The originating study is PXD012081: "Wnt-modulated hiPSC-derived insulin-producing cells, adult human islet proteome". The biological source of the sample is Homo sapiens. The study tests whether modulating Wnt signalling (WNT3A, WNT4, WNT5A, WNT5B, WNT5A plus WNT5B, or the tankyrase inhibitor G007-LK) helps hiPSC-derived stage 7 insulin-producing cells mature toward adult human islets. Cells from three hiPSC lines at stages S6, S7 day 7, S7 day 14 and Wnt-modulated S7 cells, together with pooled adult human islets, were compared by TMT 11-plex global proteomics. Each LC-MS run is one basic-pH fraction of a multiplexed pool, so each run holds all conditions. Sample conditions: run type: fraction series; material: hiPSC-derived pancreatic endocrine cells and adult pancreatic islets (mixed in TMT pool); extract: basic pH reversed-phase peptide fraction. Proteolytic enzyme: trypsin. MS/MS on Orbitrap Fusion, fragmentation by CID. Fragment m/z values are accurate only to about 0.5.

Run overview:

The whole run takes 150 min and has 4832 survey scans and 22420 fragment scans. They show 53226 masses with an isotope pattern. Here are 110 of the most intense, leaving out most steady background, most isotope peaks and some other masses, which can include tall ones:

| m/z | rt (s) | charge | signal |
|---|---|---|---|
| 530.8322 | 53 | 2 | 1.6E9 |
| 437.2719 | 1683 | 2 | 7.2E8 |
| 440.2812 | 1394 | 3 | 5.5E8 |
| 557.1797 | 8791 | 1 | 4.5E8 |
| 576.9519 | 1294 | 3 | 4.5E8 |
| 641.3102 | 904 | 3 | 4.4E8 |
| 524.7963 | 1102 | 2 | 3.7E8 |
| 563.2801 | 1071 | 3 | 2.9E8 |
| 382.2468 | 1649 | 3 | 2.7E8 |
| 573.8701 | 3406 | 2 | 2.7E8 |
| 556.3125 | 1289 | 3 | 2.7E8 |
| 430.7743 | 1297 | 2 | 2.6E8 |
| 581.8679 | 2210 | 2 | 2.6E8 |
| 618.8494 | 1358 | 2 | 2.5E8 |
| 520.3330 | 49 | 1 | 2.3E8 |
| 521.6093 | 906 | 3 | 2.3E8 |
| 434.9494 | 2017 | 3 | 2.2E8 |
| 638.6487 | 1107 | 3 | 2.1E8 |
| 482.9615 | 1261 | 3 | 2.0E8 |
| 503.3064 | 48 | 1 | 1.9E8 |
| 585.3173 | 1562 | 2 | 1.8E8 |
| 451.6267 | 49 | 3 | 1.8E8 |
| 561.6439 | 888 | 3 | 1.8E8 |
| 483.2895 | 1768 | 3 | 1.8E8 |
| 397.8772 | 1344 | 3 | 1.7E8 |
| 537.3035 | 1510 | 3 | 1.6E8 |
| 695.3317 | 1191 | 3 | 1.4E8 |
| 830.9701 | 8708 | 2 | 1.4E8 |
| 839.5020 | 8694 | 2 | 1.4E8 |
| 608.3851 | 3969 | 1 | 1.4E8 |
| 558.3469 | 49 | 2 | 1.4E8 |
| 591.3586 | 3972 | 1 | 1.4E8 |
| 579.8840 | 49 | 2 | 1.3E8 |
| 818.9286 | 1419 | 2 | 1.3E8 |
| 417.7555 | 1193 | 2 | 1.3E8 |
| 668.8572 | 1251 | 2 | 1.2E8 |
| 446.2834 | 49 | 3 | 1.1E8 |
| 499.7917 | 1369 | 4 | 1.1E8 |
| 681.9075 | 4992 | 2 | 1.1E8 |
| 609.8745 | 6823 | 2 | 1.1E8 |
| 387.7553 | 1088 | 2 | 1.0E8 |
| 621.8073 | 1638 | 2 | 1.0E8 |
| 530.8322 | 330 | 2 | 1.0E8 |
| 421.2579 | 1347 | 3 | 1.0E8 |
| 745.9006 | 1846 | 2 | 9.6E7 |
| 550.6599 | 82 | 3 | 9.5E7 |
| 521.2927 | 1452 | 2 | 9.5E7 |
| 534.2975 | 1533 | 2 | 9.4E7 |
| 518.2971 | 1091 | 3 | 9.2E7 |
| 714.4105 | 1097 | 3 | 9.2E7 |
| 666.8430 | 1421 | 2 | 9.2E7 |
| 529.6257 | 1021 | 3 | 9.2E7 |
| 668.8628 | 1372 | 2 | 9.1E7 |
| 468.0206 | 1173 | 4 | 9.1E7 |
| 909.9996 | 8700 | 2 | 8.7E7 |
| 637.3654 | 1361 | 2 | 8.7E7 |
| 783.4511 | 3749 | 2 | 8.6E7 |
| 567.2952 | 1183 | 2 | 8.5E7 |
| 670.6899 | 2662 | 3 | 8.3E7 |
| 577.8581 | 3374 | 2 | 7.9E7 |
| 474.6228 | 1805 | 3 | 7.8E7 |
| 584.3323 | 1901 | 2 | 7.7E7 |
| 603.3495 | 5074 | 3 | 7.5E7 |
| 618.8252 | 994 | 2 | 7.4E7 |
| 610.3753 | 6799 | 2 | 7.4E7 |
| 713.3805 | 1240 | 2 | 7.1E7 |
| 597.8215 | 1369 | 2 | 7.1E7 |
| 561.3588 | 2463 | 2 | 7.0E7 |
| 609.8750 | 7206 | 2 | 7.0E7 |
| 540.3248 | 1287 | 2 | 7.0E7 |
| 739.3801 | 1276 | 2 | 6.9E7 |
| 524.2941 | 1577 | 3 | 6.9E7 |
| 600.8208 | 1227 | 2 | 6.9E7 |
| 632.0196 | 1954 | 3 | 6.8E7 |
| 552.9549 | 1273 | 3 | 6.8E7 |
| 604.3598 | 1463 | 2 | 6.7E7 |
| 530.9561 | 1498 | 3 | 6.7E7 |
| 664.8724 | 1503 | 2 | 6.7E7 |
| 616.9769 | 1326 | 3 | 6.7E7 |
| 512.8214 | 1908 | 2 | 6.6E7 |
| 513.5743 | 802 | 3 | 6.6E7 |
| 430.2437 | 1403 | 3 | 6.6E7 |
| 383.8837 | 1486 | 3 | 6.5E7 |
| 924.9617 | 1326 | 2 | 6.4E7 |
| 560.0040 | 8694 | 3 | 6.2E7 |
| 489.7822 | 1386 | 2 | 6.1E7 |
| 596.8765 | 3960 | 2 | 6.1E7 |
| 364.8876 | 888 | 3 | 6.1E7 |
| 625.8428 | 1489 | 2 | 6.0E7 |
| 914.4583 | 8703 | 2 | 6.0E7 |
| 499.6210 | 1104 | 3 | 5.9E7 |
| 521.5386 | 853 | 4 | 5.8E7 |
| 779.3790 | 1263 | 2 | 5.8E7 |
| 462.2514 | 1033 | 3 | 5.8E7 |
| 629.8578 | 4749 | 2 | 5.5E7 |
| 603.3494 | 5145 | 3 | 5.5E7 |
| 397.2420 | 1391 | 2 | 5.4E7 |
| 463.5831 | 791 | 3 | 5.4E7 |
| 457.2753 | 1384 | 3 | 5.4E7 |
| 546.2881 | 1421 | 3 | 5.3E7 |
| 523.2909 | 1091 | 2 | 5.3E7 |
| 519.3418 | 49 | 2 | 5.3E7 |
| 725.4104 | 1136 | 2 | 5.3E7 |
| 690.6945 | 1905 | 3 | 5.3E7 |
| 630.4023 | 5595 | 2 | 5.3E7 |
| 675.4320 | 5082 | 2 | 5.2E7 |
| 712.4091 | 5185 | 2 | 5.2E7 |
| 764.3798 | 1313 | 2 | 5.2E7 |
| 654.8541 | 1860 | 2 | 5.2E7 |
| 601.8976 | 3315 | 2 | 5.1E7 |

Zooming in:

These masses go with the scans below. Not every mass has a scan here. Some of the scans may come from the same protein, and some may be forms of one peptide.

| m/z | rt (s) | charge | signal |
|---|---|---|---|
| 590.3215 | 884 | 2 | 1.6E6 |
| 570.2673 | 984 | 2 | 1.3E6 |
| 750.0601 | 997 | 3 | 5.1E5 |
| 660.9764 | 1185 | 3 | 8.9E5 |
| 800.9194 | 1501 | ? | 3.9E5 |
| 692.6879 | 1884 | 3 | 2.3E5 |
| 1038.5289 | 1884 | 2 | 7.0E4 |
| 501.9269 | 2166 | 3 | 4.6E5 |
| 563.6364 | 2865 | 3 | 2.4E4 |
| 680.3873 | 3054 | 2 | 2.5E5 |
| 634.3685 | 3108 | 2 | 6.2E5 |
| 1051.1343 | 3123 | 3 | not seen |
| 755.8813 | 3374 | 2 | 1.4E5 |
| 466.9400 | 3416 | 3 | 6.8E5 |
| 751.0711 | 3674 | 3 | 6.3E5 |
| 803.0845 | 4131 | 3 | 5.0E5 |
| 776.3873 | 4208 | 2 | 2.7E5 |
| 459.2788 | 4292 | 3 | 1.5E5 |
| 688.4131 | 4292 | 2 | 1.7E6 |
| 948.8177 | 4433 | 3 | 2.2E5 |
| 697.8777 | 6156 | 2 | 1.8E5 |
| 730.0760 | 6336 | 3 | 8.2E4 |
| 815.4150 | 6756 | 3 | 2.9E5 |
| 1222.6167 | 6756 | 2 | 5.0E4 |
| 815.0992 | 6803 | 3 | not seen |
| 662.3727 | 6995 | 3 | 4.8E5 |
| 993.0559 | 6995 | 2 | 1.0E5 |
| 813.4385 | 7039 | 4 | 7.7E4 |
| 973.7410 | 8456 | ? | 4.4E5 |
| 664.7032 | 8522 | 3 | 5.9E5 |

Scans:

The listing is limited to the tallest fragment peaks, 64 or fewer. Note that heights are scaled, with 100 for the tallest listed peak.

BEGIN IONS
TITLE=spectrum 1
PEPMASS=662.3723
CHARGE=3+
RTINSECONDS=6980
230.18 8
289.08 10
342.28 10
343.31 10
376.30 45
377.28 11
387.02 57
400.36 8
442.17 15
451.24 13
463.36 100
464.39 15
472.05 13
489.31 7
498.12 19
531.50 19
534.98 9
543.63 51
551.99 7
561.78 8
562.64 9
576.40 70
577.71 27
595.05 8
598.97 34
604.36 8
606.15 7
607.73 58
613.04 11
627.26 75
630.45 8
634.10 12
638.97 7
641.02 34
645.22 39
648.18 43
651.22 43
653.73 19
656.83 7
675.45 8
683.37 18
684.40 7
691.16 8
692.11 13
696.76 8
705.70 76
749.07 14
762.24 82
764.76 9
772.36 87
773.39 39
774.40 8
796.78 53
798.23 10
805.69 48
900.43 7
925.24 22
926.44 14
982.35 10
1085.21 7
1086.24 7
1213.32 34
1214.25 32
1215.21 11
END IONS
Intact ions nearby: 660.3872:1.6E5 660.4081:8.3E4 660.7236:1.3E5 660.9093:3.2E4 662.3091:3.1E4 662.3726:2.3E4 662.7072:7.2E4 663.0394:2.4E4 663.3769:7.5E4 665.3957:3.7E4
Proposed sequence: [TMT6plex]-LGPWNQC[Carbamidomethyl]QPVISK[TMT6plex] 99%
From: Thrombospondin type-1 domain-containing protein 7A (THSD7A, Q9UPZ6)
Fragment matches: y1 at 376.30, y3 at 576.40, y4 at 675.45, y5 at 772.36, y5^2 at 387.02, y6 at 900.43, y6^2 at 451.24, y8^2 at 595.05, b2 at 400.36, b4 at 683.37, b4^2 at 342.28, b7^2 at 543.63, b8^2 at 607.73, b10^2 at 705.70, b11^2 at 762.24, b12^2 at 805.69, y2 or b6^2 at 463.36, y1 isotope at 377.28, b4 isotope at 684.40, y5 isotope at 773.39

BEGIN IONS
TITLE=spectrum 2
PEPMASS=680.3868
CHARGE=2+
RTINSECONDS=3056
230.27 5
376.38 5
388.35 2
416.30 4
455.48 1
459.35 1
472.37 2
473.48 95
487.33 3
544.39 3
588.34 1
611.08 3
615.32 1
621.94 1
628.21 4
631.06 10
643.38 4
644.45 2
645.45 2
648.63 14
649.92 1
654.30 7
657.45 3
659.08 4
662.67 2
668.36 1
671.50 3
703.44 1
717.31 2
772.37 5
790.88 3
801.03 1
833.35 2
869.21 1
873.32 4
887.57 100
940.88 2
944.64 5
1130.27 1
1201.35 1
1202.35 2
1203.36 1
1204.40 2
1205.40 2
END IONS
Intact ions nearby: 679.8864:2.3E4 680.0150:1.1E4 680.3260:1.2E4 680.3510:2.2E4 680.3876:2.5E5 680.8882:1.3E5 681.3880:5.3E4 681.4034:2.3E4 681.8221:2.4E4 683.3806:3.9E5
Proposed sequence: [TMT6plex]-WAGVEDPK[TMT6plex] 99%
From: U3 small nucleolar ribonucleoprotein protein IMP4 (IMP4, Q96G21)
Fragment matches: y1 at 376.38, y2 at 473.48, y7 at 944.64, b1 at 416.30, b2 at 487.33, b3 at 544.39, b4 at 643.38, b5 at 772.37, b6 at 887.57, parent-H2O^2 at 671.50, b4 isotope at 644.45

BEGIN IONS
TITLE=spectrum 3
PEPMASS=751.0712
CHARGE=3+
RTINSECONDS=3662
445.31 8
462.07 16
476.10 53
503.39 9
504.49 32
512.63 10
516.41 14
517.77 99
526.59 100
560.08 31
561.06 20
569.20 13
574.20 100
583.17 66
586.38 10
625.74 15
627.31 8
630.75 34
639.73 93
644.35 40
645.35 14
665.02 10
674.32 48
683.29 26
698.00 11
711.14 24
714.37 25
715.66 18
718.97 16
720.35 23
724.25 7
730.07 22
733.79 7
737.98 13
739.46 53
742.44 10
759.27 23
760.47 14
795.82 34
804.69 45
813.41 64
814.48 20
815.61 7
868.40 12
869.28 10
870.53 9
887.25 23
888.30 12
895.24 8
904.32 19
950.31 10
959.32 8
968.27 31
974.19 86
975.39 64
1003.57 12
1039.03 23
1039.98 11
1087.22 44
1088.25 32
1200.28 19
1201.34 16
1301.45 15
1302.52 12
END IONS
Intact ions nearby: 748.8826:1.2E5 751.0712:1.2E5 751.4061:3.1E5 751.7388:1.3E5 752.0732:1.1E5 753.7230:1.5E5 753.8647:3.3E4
Proposed sequence: [TMT6plex]-VQEQVHTLLSQDQAQAAR 99%
From: Cytoskeleton-associated protein 4 (CKAP4, Q07065)
Fragment matches: y4 at 445.31, y5 at 516.41, y6 at 644.35, y7 at 759.27, y8 at 887.25, y9 at 974.19, y10 at 1087.22, y12 at 1301.45, y13^2 at 720.35, b3 at 586.38, b4 at 714.37, b5 at 813.41, b6 at 950.31, b7^2 at 526.59, b9^2 at 639.73, b10^2 at 683.29, b12^2 at 804.69, b13^2 at 868.40, b14^2 at 904.32, b15^2 at 968.27, b16^2 at 1003.57, b17^2 at 1039.03, y6-NH3 at 627.31, b3-NH3 at 569.20, b11-H2O^2 at 737.98, y6 isotope at 645.35, y7 isotope at 760.47, b5 isotope at 814.48, y8 isotope at 888.30, y9 isotope at 975.39, y10 isotope at 1088.25, y12 isotope at 1302.52

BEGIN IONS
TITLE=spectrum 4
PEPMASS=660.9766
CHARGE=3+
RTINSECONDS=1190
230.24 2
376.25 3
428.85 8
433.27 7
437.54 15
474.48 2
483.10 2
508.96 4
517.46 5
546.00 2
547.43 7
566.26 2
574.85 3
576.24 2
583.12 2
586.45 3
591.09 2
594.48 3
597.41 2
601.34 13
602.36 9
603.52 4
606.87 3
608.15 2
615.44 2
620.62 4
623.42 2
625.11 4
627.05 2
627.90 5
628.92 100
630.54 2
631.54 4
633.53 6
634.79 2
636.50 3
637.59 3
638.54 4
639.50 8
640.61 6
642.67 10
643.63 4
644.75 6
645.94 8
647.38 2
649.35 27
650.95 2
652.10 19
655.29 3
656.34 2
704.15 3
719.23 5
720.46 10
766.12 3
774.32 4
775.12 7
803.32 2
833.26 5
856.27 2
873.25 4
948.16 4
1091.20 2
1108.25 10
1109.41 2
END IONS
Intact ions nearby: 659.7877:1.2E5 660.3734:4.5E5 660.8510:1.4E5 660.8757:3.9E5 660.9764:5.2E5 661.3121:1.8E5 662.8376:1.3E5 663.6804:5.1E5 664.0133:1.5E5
Proposed sequence: [TMT6plex]-SC[Carbamidomethyl]NLEDC[Carbamidomethyl]PDNNGK[TMT6plex] 99%
From: A disintegrin and metalloproteinase with thrombospondin motifs 1 (ADAMTS1, Q9UHI8)
Fragment matches: y1 at 376.25, y2 at 433.27, y3 at 547.43, y6 at 873.25, y6^2 at 437.54, y7^2 at 517.46, y8^2 at 574.85, y9^2 at 639.50, b3 at 591.09, b4 at 704.15, b5 at 833.26, b7 at 1108.25, b9-H2O^2 or b9-NH3^2 at 652.10, b7 isotope at 1109.41

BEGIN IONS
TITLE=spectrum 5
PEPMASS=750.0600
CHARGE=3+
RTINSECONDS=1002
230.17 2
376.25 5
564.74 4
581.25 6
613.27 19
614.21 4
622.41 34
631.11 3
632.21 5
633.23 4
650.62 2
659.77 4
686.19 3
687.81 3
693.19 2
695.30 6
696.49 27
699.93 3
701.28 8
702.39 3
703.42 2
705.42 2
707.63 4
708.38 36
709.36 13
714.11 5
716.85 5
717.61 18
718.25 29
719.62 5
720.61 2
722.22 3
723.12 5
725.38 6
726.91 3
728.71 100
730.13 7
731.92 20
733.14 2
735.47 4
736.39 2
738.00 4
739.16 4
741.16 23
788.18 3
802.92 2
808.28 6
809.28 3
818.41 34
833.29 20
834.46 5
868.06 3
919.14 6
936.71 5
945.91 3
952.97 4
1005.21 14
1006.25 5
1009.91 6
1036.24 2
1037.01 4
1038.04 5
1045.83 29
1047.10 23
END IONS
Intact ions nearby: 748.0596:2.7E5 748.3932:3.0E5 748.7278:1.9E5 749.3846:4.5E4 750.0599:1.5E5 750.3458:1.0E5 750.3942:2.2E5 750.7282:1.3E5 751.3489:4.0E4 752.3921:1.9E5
Proposed sequence: [TMT6plex]-GGPGDTGK[TMT6plex]DGDAEQEK[TMT6plex] 99%
From: Starch-binding domain-containing protein 1 (STBD1, O95210)
Fragment matches: y1 at 376.25, y5 at 833.29, y7 at 1005.21, y11^2 at 818.41, y14^2 at 952.97, b5 at 613.27, b6 at 714.11, b8^2 at 564.74, b9^2 at 622.41, b11^2 at 708.38, b13^2 at 808.28, b5 isotope at 614.21, y5 isotope at 834.46, y7 isotope at 1006.25

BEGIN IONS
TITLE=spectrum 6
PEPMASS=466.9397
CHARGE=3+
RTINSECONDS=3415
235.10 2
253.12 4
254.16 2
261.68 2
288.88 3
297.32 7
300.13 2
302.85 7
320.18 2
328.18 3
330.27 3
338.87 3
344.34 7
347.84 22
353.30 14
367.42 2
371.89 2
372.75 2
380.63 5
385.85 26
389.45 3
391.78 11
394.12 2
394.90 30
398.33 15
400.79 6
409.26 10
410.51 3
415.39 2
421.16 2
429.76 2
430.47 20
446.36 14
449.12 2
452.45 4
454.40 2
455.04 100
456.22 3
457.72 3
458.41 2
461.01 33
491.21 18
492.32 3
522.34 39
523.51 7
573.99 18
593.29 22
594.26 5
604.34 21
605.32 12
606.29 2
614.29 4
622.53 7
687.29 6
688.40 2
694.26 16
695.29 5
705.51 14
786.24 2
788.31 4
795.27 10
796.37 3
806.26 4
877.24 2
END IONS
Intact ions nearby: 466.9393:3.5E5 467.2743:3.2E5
Proposed sequence: [TMT6plex]-NFLTTAIRPH 99%
From: Sterol-4-alpha-carboxylate 3-dehydrogenase, decarboxylating (NSDHL, Q15738)
Fragment matches: y2 at 253.12, y3 at 409.26, y4 at 522.34, y5 at 593.29, y5^2 at 297.32, y6 at 694.26, y6^2 at 347.84, y7 at 795.27, y7^2 at 398.33, y8^2 at 455.04, b2 at 491.21, b3 at 604.34, b4 at 705.51, b8^2 at 573.99, b9^2 at 622.53, b5-H2O^2 at 394.90, b6-H2O^2 at 430.47, parent-H2O^3 at 461.01, b2 isotope at 492.32, y4 isotope at 523.51, y5 isotope at 594.26, y6 isotope at 695.29, y7 isotope at 796.37

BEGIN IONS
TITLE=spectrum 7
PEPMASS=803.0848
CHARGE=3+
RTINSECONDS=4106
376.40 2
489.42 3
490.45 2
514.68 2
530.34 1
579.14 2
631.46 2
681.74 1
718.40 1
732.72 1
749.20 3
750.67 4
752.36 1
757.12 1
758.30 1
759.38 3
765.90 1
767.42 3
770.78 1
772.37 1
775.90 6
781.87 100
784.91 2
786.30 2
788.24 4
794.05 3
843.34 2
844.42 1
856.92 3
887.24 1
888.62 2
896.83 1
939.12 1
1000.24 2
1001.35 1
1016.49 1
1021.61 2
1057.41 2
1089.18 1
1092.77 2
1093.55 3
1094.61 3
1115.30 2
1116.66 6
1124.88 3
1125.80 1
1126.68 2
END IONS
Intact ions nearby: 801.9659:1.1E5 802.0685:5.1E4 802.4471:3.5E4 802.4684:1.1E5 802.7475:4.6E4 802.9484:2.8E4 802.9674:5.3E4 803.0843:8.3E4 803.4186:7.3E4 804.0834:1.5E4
Proposed sequence: [TMT6plex]-EDGGFRHSEAFEALQQK[TMT6plex] 90%
From: Cytoskeleton-associated protein 4 (CKAP4, Q07065)
Fragment matches: y7 at 1092.77, b14^2 at 888.62

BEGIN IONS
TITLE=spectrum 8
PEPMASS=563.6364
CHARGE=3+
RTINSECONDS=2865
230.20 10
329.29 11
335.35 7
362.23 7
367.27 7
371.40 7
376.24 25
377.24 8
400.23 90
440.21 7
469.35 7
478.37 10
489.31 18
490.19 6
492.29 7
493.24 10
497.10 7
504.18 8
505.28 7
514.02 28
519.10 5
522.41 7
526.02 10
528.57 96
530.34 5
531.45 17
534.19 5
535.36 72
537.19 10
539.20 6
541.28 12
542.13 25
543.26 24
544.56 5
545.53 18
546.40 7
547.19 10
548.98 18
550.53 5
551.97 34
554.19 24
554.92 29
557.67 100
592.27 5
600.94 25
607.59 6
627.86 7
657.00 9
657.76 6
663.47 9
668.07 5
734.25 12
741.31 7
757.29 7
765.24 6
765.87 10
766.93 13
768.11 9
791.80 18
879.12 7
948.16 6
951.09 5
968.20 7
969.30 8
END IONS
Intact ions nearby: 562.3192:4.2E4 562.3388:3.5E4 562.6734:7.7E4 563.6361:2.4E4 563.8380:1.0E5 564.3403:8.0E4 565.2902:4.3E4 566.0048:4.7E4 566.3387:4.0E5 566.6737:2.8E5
Proposed sequence: [TMT6plex]-EMEDTLN[Deamidated]HLK[TMT6plex] 85%
From: Insulin-like growth factor-binding protein 3 (IGFBP3, P17936)
Fragment matches: y1 at 376.24, y2 at 489.31, y4 at 741.31, y6^2 at 478.37, y7^2 at 535.36, b4 at 734.25, y9-H2O^2 or b9^2 at 657.00, parent-H2O^3 at 557.67, y1 isotope at 377.24

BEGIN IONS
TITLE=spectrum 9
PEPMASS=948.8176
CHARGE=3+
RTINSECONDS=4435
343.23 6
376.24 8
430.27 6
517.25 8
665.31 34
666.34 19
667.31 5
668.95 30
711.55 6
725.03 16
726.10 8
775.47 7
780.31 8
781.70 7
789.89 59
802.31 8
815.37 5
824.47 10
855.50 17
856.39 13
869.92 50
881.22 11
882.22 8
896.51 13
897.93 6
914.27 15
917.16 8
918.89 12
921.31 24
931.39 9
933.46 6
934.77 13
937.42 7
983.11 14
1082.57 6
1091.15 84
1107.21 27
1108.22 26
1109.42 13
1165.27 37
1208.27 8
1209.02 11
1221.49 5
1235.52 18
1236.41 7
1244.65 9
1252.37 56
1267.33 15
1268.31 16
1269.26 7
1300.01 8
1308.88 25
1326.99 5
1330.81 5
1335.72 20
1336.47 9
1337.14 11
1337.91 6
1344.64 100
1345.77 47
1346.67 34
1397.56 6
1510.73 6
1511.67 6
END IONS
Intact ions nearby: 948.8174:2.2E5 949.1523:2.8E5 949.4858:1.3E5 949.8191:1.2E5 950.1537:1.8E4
Proposed sequence: [TMT6plex]-LSSPSNYK[TMT6plex]LEC[Carbamidomethyl]PETDC[Carbamidomethyl]EK[TMT6plex] 99%
From: Interferon-induced protein with tetratricopeptide repeats 5 (IFIT5, Q13325)
Fragment matches: y1 at 376.24, y3 at 665.31, y4 at 780.31, y5 at 881.22, y8 at 1267.33, y16^2 at 1208.27, b1 at 343.23, b2 at 430.27, b3 at 517.25, b6 at 815.37, b8 at 1335.72, b9^2 at 725.03, b10^2 at 789.89, b11^2 at 869.92, b17^2 at 1235.52, y7 or y14-H2O^2 at 1107.21, y3 isotope at 666.34

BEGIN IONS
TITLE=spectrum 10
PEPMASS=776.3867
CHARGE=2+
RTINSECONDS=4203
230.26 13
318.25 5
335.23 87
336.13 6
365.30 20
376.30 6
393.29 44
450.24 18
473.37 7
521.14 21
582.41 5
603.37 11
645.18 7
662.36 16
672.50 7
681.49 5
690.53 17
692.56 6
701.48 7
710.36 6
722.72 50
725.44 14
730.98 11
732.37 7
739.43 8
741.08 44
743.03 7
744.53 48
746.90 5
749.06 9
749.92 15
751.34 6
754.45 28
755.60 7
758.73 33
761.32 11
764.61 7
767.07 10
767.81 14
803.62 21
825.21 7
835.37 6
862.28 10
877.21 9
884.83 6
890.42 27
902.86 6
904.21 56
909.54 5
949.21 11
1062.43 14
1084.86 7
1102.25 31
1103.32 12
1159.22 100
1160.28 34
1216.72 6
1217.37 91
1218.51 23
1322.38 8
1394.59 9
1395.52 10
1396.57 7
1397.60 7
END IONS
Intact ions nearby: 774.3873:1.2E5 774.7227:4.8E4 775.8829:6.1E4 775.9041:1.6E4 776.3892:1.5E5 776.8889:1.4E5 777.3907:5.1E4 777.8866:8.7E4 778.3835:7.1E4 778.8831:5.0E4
Proposed sequence: [TMT6plex]-YPLSLSPDDC[Carbamidomethyl]R 99%
From: Stromelysin-3 (MMP11, P24347)
Fragment matches: y2 at 335.23, y3 at 450.24, y5 at 662.36, y7 at 862.28, y8 at 949.21, y9 at 1062.43, b1 at 393.29, b3 at 603.37, b4 at 690.53, b5 at 803.62, b6 at 890.42, y2-NH3 at 318.25, y5-NH3 at 645.18, y6-NH3 at 732.37, b4-H2O at 672.50, a1 at 365.30

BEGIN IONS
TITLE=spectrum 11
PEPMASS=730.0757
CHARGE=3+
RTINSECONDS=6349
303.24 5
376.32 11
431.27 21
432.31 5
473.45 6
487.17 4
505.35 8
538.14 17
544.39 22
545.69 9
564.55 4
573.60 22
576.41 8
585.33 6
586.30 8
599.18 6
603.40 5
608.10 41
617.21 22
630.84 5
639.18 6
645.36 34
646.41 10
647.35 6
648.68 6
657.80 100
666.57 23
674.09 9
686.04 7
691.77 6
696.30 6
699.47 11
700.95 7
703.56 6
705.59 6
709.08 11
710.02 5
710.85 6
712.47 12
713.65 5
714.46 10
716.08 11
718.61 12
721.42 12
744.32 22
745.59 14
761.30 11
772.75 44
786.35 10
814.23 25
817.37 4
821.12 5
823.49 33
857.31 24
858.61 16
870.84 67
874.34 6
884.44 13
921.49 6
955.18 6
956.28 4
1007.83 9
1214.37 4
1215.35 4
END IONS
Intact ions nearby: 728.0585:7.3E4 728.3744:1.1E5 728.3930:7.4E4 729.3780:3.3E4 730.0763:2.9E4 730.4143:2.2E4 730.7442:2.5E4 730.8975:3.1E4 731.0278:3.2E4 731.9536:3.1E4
Proposed sequence: [TMT6plex]-VVGSSGTQEASVLVTIQQR 90%
From: Basement membrane-specific heparan sulfate proteoglycan core protein (HSPG2, P98160)
Fragment matches: y2 at 303.24, y3 at 431.27, y4 at 544.39, y5 at 645.36, y6 at 744.32, y7 at 857.31, b7 at 817.37, b9^2 at 538.14, b10^2 at 573.60, b11^2 at 617.21, b12^2 at 666.57, b14^2 at 772.75, b18^2 at 1007.83, b11-H2O^2 at 608.10, b16-H2O^2 at 870.84, y3 isotope at 432.31, y5 isotope at 646.41

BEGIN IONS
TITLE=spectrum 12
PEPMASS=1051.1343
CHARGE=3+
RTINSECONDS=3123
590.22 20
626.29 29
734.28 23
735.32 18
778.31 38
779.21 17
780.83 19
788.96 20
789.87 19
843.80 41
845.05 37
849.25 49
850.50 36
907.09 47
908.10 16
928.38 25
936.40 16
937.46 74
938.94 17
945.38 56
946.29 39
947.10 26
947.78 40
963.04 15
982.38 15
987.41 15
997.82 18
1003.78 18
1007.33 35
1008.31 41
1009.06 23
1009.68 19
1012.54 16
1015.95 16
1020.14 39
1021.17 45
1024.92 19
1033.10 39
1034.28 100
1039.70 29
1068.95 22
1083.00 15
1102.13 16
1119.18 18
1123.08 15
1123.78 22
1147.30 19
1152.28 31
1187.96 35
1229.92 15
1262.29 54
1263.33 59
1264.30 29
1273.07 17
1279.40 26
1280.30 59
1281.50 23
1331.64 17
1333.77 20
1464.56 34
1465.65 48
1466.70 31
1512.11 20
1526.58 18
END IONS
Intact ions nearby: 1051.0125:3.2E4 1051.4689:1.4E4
Proposed sequence: [TMT6plex]-C[Carbamidomethyl]TSGVDNAIDC[Carbamidomethyl]HQGQC[Carbamidomethyl]VLETSGPTC[Carbamidomethyl]R 99%
From: Mucin-3A (MUC3A, Q02505)
Fragment matches: y5 at 590.22, y7 at 778.31, y8 at 907.09, y9 at 1020.14, y10 at 1119.18, y11 at 1279.40, y13 at 1464.56, y16^2 at 945.38, y20^2 at 1152.28, b5 at 734.28, b6 at 849.25, b8 at 1034.28, b9 at 1147.30, b10 at 1262.29, b18^2 at 1123.08, b19^2 at 1187.96, y7 isotope at 779.21, y8 isotope at 908.10

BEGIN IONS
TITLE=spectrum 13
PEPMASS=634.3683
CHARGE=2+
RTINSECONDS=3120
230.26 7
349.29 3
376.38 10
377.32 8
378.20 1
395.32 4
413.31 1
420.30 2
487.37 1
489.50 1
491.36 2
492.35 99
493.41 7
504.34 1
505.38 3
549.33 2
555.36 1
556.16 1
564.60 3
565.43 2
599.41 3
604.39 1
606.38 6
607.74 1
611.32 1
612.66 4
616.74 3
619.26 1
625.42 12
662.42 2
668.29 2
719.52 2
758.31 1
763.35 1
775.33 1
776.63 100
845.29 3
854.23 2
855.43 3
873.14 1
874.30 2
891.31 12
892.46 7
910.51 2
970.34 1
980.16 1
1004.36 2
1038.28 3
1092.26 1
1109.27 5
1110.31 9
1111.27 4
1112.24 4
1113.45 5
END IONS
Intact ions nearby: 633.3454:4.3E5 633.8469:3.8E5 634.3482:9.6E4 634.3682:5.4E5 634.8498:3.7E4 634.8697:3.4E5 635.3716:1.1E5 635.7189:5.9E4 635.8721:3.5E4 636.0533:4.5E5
Proposed sequence: [TMT6plex]-FN[Deamidated]GITEK[TMT6plex] 99%
From: Ubiquitin carboxyl-terminal hydrolase 39 (USP39, Q53GS9)
Fragment matches: y1 at 376.38, y2 at 505.38, y3 at 606.38, y5 at 776.63, b1 at 377.32, b2 at 492.35, b3 at 549.33, a1 at 349.29, parent-H2O^2 at 625.42, b1 isotope at 378.20, b2 isotope at 493.41

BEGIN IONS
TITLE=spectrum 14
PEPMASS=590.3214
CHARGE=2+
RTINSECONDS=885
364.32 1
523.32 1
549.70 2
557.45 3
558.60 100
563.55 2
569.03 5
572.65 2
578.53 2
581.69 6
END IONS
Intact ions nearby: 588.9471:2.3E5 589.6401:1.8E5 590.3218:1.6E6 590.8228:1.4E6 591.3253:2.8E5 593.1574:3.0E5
Proposed sequence: [TMT6plex]-NSVSQM[Oxidation]LR 60%
From: DNA-directed RNA polymerase I subunit RPA2 (POLR1B, Q9H9Y6), if the peptide is right
Fragment matches: no ion series assigned

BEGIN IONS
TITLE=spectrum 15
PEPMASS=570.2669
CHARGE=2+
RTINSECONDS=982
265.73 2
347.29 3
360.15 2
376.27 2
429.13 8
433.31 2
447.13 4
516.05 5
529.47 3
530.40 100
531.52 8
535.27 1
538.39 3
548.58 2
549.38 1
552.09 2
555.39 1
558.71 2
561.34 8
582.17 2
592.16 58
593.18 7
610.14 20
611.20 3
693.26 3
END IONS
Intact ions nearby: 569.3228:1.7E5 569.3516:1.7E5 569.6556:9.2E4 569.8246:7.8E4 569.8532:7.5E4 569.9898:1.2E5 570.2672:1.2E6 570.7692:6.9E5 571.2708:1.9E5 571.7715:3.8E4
Proposed sequence: no peptide assigned

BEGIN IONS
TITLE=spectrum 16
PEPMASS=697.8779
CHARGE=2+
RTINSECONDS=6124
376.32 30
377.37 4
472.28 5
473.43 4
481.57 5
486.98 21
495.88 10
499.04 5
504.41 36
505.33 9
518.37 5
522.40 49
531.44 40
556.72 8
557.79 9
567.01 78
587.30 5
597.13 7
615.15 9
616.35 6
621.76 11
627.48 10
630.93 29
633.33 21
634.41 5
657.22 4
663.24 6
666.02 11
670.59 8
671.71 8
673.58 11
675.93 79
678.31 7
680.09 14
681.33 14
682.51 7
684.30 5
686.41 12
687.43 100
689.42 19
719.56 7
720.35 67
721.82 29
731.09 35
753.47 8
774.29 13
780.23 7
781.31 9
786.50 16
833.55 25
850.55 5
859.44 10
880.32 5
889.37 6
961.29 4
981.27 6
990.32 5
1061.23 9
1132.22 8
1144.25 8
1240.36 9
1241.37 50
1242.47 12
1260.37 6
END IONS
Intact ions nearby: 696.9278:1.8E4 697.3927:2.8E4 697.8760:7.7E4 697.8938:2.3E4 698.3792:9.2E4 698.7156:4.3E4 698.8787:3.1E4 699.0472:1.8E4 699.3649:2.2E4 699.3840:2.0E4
Proposed sequence: unknown

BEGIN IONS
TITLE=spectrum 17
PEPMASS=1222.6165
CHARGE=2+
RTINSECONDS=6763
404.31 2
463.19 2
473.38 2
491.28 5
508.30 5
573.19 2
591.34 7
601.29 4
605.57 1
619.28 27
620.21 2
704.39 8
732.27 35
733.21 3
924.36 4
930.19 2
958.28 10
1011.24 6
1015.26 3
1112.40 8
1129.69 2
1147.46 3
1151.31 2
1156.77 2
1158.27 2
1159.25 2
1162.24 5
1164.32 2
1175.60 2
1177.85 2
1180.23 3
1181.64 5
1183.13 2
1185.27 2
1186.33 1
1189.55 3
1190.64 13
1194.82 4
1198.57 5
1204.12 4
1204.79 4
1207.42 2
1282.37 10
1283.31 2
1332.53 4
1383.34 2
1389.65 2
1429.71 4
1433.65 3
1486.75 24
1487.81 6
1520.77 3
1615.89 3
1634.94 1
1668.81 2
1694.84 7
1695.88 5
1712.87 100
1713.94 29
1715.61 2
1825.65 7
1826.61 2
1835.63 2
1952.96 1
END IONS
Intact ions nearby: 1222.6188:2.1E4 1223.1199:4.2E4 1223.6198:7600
Proposed sequence: [TMT6plex]-SSSQIPEGFGLTSGGSNYSLAR 99%
From: WD repeat-containing protein 7 (WDR7, Q9Y4E6)
Fragment matches: y9 at 924.36, y10 at 1011.24, y11 at 1112.40, y13 at 1282.37, y14 at 1429.71, y15 at 1486.75, y17 at 1712.87, y18 at 1825.65, b3 at 491.28, b4 at 619.28, b5 at 732.27, b7 at 958.28, b8 at 1015.26, b9 at 1162.24, b11 at 1332.53, b12 at 1433.65, b13 at 1520.77, y17-H2O at 1694.84, b4-H2O at 601.29, a3 at 463.19, a5 at 704.39, b4 isotope at 620.21, b5 isotope at 733.21, y13 isotope at 1283.31, y15 isotope at 1487.81, y17-H2O isotope at 1695.88, y17 isotope at 1713.94, y18 isotope at 1826.61

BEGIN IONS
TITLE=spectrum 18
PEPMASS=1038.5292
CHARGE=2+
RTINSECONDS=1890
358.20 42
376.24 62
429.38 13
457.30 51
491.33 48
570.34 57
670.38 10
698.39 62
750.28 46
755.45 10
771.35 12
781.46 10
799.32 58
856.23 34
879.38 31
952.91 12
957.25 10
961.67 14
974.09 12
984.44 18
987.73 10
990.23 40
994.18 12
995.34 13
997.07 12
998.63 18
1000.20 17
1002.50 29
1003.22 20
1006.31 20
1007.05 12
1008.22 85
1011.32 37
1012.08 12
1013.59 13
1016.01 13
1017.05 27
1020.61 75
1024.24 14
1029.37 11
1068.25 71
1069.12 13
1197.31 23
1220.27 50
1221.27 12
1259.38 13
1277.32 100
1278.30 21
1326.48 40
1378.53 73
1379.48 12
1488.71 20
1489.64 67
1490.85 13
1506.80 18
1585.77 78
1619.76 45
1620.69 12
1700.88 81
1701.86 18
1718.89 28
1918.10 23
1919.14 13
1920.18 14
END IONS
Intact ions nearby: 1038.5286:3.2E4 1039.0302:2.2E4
Proposed sequence: [TMT6plex]-QVIQTGPDEEGSDDK[TMT6plex] 99%
From: Importin-7 (IPO7, O95373)
Fragment matches: y1 at 376.24, y2 at 491.33, y5 at 750.28, y6 at 879.38, y7 at 1008.22, y9 at 1220.27, y10 at 1277.32, y11 at 1378.53, y12 at 1506.80, y13 at 1619.76, y14 at 1718.89, b1 at 358.20, b2 at 457.30, b3 at 570.34, b4 at 698.39, b5 at 799.32, b6 at 856.23, b10 at 1326.48, b13 at 1585.77, b14 at 1700.88, y12-H2O at 1488.71, b5-H2O at 781.46, a2 at 429.38, a4 at 670.38, a5 at 771.35, parent-H2O^2 at 1029.37, y9 isotope at 1221.27, y10 isotope at 1278.30, y11 isotope at 1379.48, y13 isotope at 1620.69, b14 isotope at 1701.86

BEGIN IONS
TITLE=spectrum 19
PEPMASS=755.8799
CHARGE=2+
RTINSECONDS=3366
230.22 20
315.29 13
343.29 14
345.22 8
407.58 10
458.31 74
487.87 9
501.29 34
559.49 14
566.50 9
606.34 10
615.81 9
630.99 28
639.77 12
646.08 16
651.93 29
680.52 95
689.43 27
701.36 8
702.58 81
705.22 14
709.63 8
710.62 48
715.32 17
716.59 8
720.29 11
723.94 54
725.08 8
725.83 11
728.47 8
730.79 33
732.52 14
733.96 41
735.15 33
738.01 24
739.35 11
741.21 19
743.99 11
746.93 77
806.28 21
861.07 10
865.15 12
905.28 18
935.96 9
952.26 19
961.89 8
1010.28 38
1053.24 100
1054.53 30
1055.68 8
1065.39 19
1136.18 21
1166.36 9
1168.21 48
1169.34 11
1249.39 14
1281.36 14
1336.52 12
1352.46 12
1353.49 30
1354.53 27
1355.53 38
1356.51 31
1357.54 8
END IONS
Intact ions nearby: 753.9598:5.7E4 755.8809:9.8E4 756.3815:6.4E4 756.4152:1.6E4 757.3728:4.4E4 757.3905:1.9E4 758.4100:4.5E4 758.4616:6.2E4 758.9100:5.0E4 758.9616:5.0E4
Proposed sequence: [TMT6plex]-IDTSC[Carbamidomethyl]VC[Carbamidomethyl]ALSR 99%
From: Neurotrophin-3 (NTF3, P20783)
Fragment matches: y5 at 606.34, y6 at 705.22, y7 at 865.15, y8 at 952.26, y9 at 1053.24, y10 at 1168.21, b1 at 343.29, b2 at 458.31, b4 at 646.08, b5 at 806.28, b6 at 905.28, b7 at 1065.39, b8 at 1136.18, b9 at 1249.39, b10 at 1336.52, parent-H2O^2 at 746.93, y10 isotope at 1169.34

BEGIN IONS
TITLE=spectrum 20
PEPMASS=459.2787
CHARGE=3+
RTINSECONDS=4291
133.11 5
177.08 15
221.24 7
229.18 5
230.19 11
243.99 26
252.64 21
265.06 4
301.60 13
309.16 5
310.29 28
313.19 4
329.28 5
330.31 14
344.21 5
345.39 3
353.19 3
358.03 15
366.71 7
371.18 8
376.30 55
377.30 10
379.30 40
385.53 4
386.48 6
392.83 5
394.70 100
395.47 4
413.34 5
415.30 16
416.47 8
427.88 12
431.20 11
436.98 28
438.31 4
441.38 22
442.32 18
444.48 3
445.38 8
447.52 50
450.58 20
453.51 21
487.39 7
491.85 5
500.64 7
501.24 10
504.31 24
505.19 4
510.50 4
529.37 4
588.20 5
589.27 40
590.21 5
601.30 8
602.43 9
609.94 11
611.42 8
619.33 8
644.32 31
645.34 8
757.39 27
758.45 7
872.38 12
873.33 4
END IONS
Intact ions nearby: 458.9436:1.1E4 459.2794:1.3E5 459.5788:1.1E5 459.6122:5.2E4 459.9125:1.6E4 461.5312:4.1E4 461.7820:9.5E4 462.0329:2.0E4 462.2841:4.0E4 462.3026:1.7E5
Proposed sequence: [TMT6plex]-VLSDLDQK[TMT6plex] 99%
From: Tyrosine-protein phosphatase non-receptor type 23 (PTPN23, Q9H3S7)
Fragment matches: y1 at 376.30, y2 at 504.31, y2^2 at 252.64, y3 at 619.33, y3^2 at 310.29, y4^2 at 366.71, b1 at 329.28, b3 at 529.37, b4 at 644.32, b5 at 757.39, b5^2 at 379.30, b6 at 872.38, b6^2 at 436.98, y3-H2O at 601.30, y5-H2O^2 at 415.30, b6-H2O^2 at 427.88, b7^2 or a3 at 501.24, parent-H2O^3 at 453.51, y1 isotope at 377.30, y2 isotope at 505.19, b4 isotope at 645.34, b5 isotope at 758.45, b6 isotope at 873.33

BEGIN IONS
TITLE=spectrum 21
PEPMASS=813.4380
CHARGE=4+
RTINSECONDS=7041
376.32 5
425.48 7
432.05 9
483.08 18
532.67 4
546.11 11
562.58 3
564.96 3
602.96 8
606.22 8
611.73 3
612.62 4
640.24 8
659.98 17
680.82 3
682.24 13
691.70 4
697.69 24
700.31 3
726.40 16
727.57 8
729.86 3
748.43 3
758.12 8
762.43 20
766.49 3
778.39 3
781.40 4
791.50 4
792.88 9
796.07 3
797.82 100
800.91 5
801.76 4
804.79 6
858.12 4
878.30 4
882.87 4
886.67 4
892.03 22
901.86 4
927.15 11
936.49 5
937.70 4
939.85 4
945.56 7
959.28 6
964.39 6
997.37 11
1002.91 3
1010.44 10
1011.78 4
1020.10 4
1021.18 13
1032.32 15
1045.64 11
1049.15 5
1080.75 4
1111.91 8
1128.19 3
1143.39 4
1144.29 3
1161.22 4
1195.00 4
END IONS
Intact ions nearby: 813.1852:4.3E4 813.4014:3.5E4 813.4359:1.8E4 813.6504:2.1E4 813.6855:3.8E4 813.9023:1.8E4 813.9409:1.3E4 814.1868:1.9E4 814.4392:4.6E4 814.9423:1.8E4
Proposed sequence: [TMT6plex]-FK[TMT6plex]DDVM[Oxidation]PATYC[Carbamidomethyl]EIDLDK[TMT6plex]EK[TMT6plex] selected as M+1 85%; or [TMT6plex]-FK[TMT6plex]DDVMP[Oxidation]ATYC[Carbamidomethyl]EIDLDK[TMT6plex]EK[TMT6plex] selected as M+1 10%
From: Transmembrane 9 superfamily member 3 (TM9SF3, Q9HD45)
Fragment matches (first sequence): y1 at 376.32, y3^2 at 432.05, y5^2 at 546.11, y7^2 at 659.98, b4^2 at 483.08, b14^2 at 1080.75, b5-H2O at 1045.64

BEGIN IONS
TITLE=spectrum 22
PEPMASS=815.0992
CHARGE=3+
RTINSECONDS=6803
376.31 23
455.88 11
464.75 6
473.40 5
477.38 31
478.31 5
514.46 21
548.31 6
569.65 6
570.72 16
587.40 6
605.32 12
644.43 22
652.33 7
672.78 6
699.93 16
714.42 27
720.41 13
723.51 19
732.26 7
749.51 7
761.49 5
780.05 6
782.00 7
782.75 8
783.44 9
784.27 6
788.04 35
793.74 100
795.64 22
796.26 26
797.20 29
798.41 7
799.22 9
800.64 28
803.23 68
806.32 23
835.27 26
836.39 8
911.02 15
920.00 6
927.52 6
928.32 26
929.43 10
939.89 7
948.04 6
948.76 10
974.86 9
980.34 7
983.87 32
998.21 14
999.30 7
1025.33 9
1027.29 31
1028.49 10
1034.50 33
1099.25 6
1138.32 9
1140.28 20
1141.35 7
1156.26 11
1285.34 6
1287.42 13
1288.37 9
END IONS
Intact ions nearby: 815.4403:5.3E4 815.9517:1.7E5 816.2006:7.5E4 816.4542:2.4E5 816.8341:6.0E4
Proposed sequence: [TMT6plex]-AIQDGTIVLM[Oxidation]GTYDDGATK[TMT6plex] 99%
From: Protein FAM3C (FAM3C, Q92520)
Fragment matches: y1 at 376.31, y2 at 477.38, y3 at 548.31, y4 at 605.32, y5 at 720.41, y6 at 835.27, y7 at 998.21, y8 at 1099.25, y9 at 1156.26, y10^2 at 652.33, b7 at 928.32, b8 at 1027.29, b9^2 at 570.72, b10 at 1287.42, b10^2 at 644.43, b11^2 at 672.78, b12^2 at 723.51, b15^2 at 920.00, b16^2 at 948.76, b17^2 at 983.87, b18^2 at 1034.50, y7-H2O at 980.34, y9-H2O^2 at 569.65, b6-H2O at 797.20, b17-H2O^2 at 974.86, b18-H2O^2 at 1025.33, b12-H2O^2 or b5 at 714.42, y2 isotope at 478.31, y6 isotope at 836.39, b7 isotope at 929.43, y7 isotope at 999.30, b10 isotope at 1288.37

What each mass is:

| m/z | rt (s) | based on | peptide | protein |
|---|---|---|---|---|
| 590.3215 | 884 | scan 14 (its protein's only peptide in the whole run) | [TMT6plex]-NSVSQM[Oxidation]LR (uncertain) | POLR1B, if the peptide is right (rests on one peptide) |
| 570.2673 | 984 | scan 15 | unlabelled | - |
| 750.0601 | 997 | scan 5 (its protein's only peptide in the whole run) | [TMT6plex]-GGPGDTGK[TMT6plex]DGDAEQEK[TMT6plex] | STBD1 (rests on one peptide) |
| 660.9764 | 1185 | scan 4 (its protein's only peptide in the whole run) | [TMT6plex]-SC[Carbamidomethyl]NLEDC[Carbamidomethyl]PDNNGK[TMT6plex] | ADAMTS1 (rests on one peptide) |
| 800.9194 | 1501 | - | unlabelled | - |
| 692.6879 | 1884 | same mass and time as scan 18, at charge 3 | [TMT6plex]-QVIQTGPDEEGSDDK[TMT6plex] | IPO7 |
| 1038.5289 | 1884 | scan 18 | [TMT6plex]-QVIQTGPDEEGSDDK[TMT6plex] | IPO7 |
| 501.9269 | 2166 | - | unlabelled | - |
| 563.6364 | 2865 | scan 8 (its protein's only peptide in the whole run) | [TMT6plex]-EMEDTLN[Deamidated]HLK[TMT6plex] | IGFBP3 (rests on one peptide) |
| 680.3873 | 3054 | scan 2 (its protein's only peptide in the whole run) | [TMT6plex]-WAGVEDPK[TMT6plex] | IMP4 (rests on one peptide) |
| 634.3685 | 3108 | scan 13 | [TMT6plex]-FN[Deamidated]GITEK[TMT6plex] | USP39 |
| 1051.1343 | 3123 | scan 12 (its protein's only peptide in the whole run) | [TMT6plex]-C[Carbamidomethyl]TSGVDNAIDC[Carbamidomethyl]HQGQC[Carbamidomethyl]VLETSGPTC[Carbamidomethyl]R | MUC3A (rests on one peptide) |
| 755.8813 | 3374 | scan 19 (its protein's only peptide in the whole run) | [TMT6plex]-IDTSC[Carbamidomethyl]VC[Carbamidomethyl]ALSR | NTF3 (rests on one peptide) |
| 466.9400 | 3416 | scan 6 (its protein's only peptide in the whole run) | [TMT6plex]-NFLTTAIRPH | NSDHL (rests on one peptide) |
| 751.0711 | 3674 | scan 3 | [TMT6plex]-VQEQVHTLLSQDQAQAAR | CKAP4 |
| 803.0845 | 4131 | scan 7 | [TMT6plex]-EDGGFRHSEAFEALQQK[TMT6plex] | CKAP4 |
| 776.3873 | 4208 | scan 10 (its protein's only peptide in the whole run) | [TMT6plex]-YPLSLSPDDC[Carbamidomethyl]R | MMP11 (rests on one peptide) |
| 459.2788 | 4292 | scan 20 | [TMT6plex]-VLSDLDQK[TMT6plex] | PTPN23 |
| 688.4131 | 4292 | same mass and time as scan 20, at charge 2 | [TMT6plex]-VLSDLDQK[TMT6plex] | PTPN23 |
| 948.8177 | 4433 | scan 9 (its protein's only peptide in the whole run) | [TMT6plex]-LSSPSNYK[TMT6plex]LEC[Carbamidomethyl]PETDC[Carbamidomethyl]EK[TMT6plex] | IFIT5 (rests on one peptide) |
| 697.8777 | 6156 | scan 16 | unlabelled | - |
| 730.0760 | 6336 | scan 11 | [TMT6plex]-VVGSSGTQEASVLVTIQQR | HSPG2 |
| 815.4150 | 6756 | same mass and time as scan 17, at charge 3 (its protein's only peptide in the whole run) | [TMT6plex]-SSSQIPEGFGLTSGGSNYSLAR | WDR7 (rests on one peptide) |
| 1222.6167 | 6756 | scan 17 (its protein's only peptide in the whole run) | [TMT6plex]-SSSQIPEGFGLTSGGSNYSLAR | WDR7 (rests on one peptide) |
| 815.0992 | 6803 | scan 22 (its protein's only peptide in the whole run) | [TMT6plex]-AIQDGTIVLM[Oxidation]GTYDDGATK[TMT6plex] | FAM3C (rests on one peptide) |
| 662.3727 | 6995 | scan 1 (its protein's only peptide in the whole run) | [TMT6plex]-LGPWNQC[Carbamidomethyl]QPVISK[TMT6plex] | THSD7A (rests on one peptide) |
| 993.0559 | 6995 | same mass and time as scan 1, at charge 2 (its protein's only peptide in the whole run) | [TMT6plex]-LGPWNQC[Carbamidomethyl]QPVISK[TMT6plex] | THSD7A (rests on one peptide) |
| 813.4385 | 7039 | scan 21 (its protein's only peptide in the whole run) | [TMT6plex]-FK[TMT6plex]DDVM[Oxidation]PATYC[Carbamidomethyl]EIDLDK[TMT6plex]EK[TMT6plex] selected as M+1 (site uncertain) | TM9SF3 (rests on one peptide) |
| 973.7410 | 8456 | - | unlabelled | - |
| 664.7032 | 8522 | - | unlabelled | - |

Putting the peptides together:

- Scans 3 and 7: 2 peptides of Cytoskeleton-associated protein 4 (CKAP4, Q07065). These scans cover residues 389-405 and 506-523 of its 602 residues.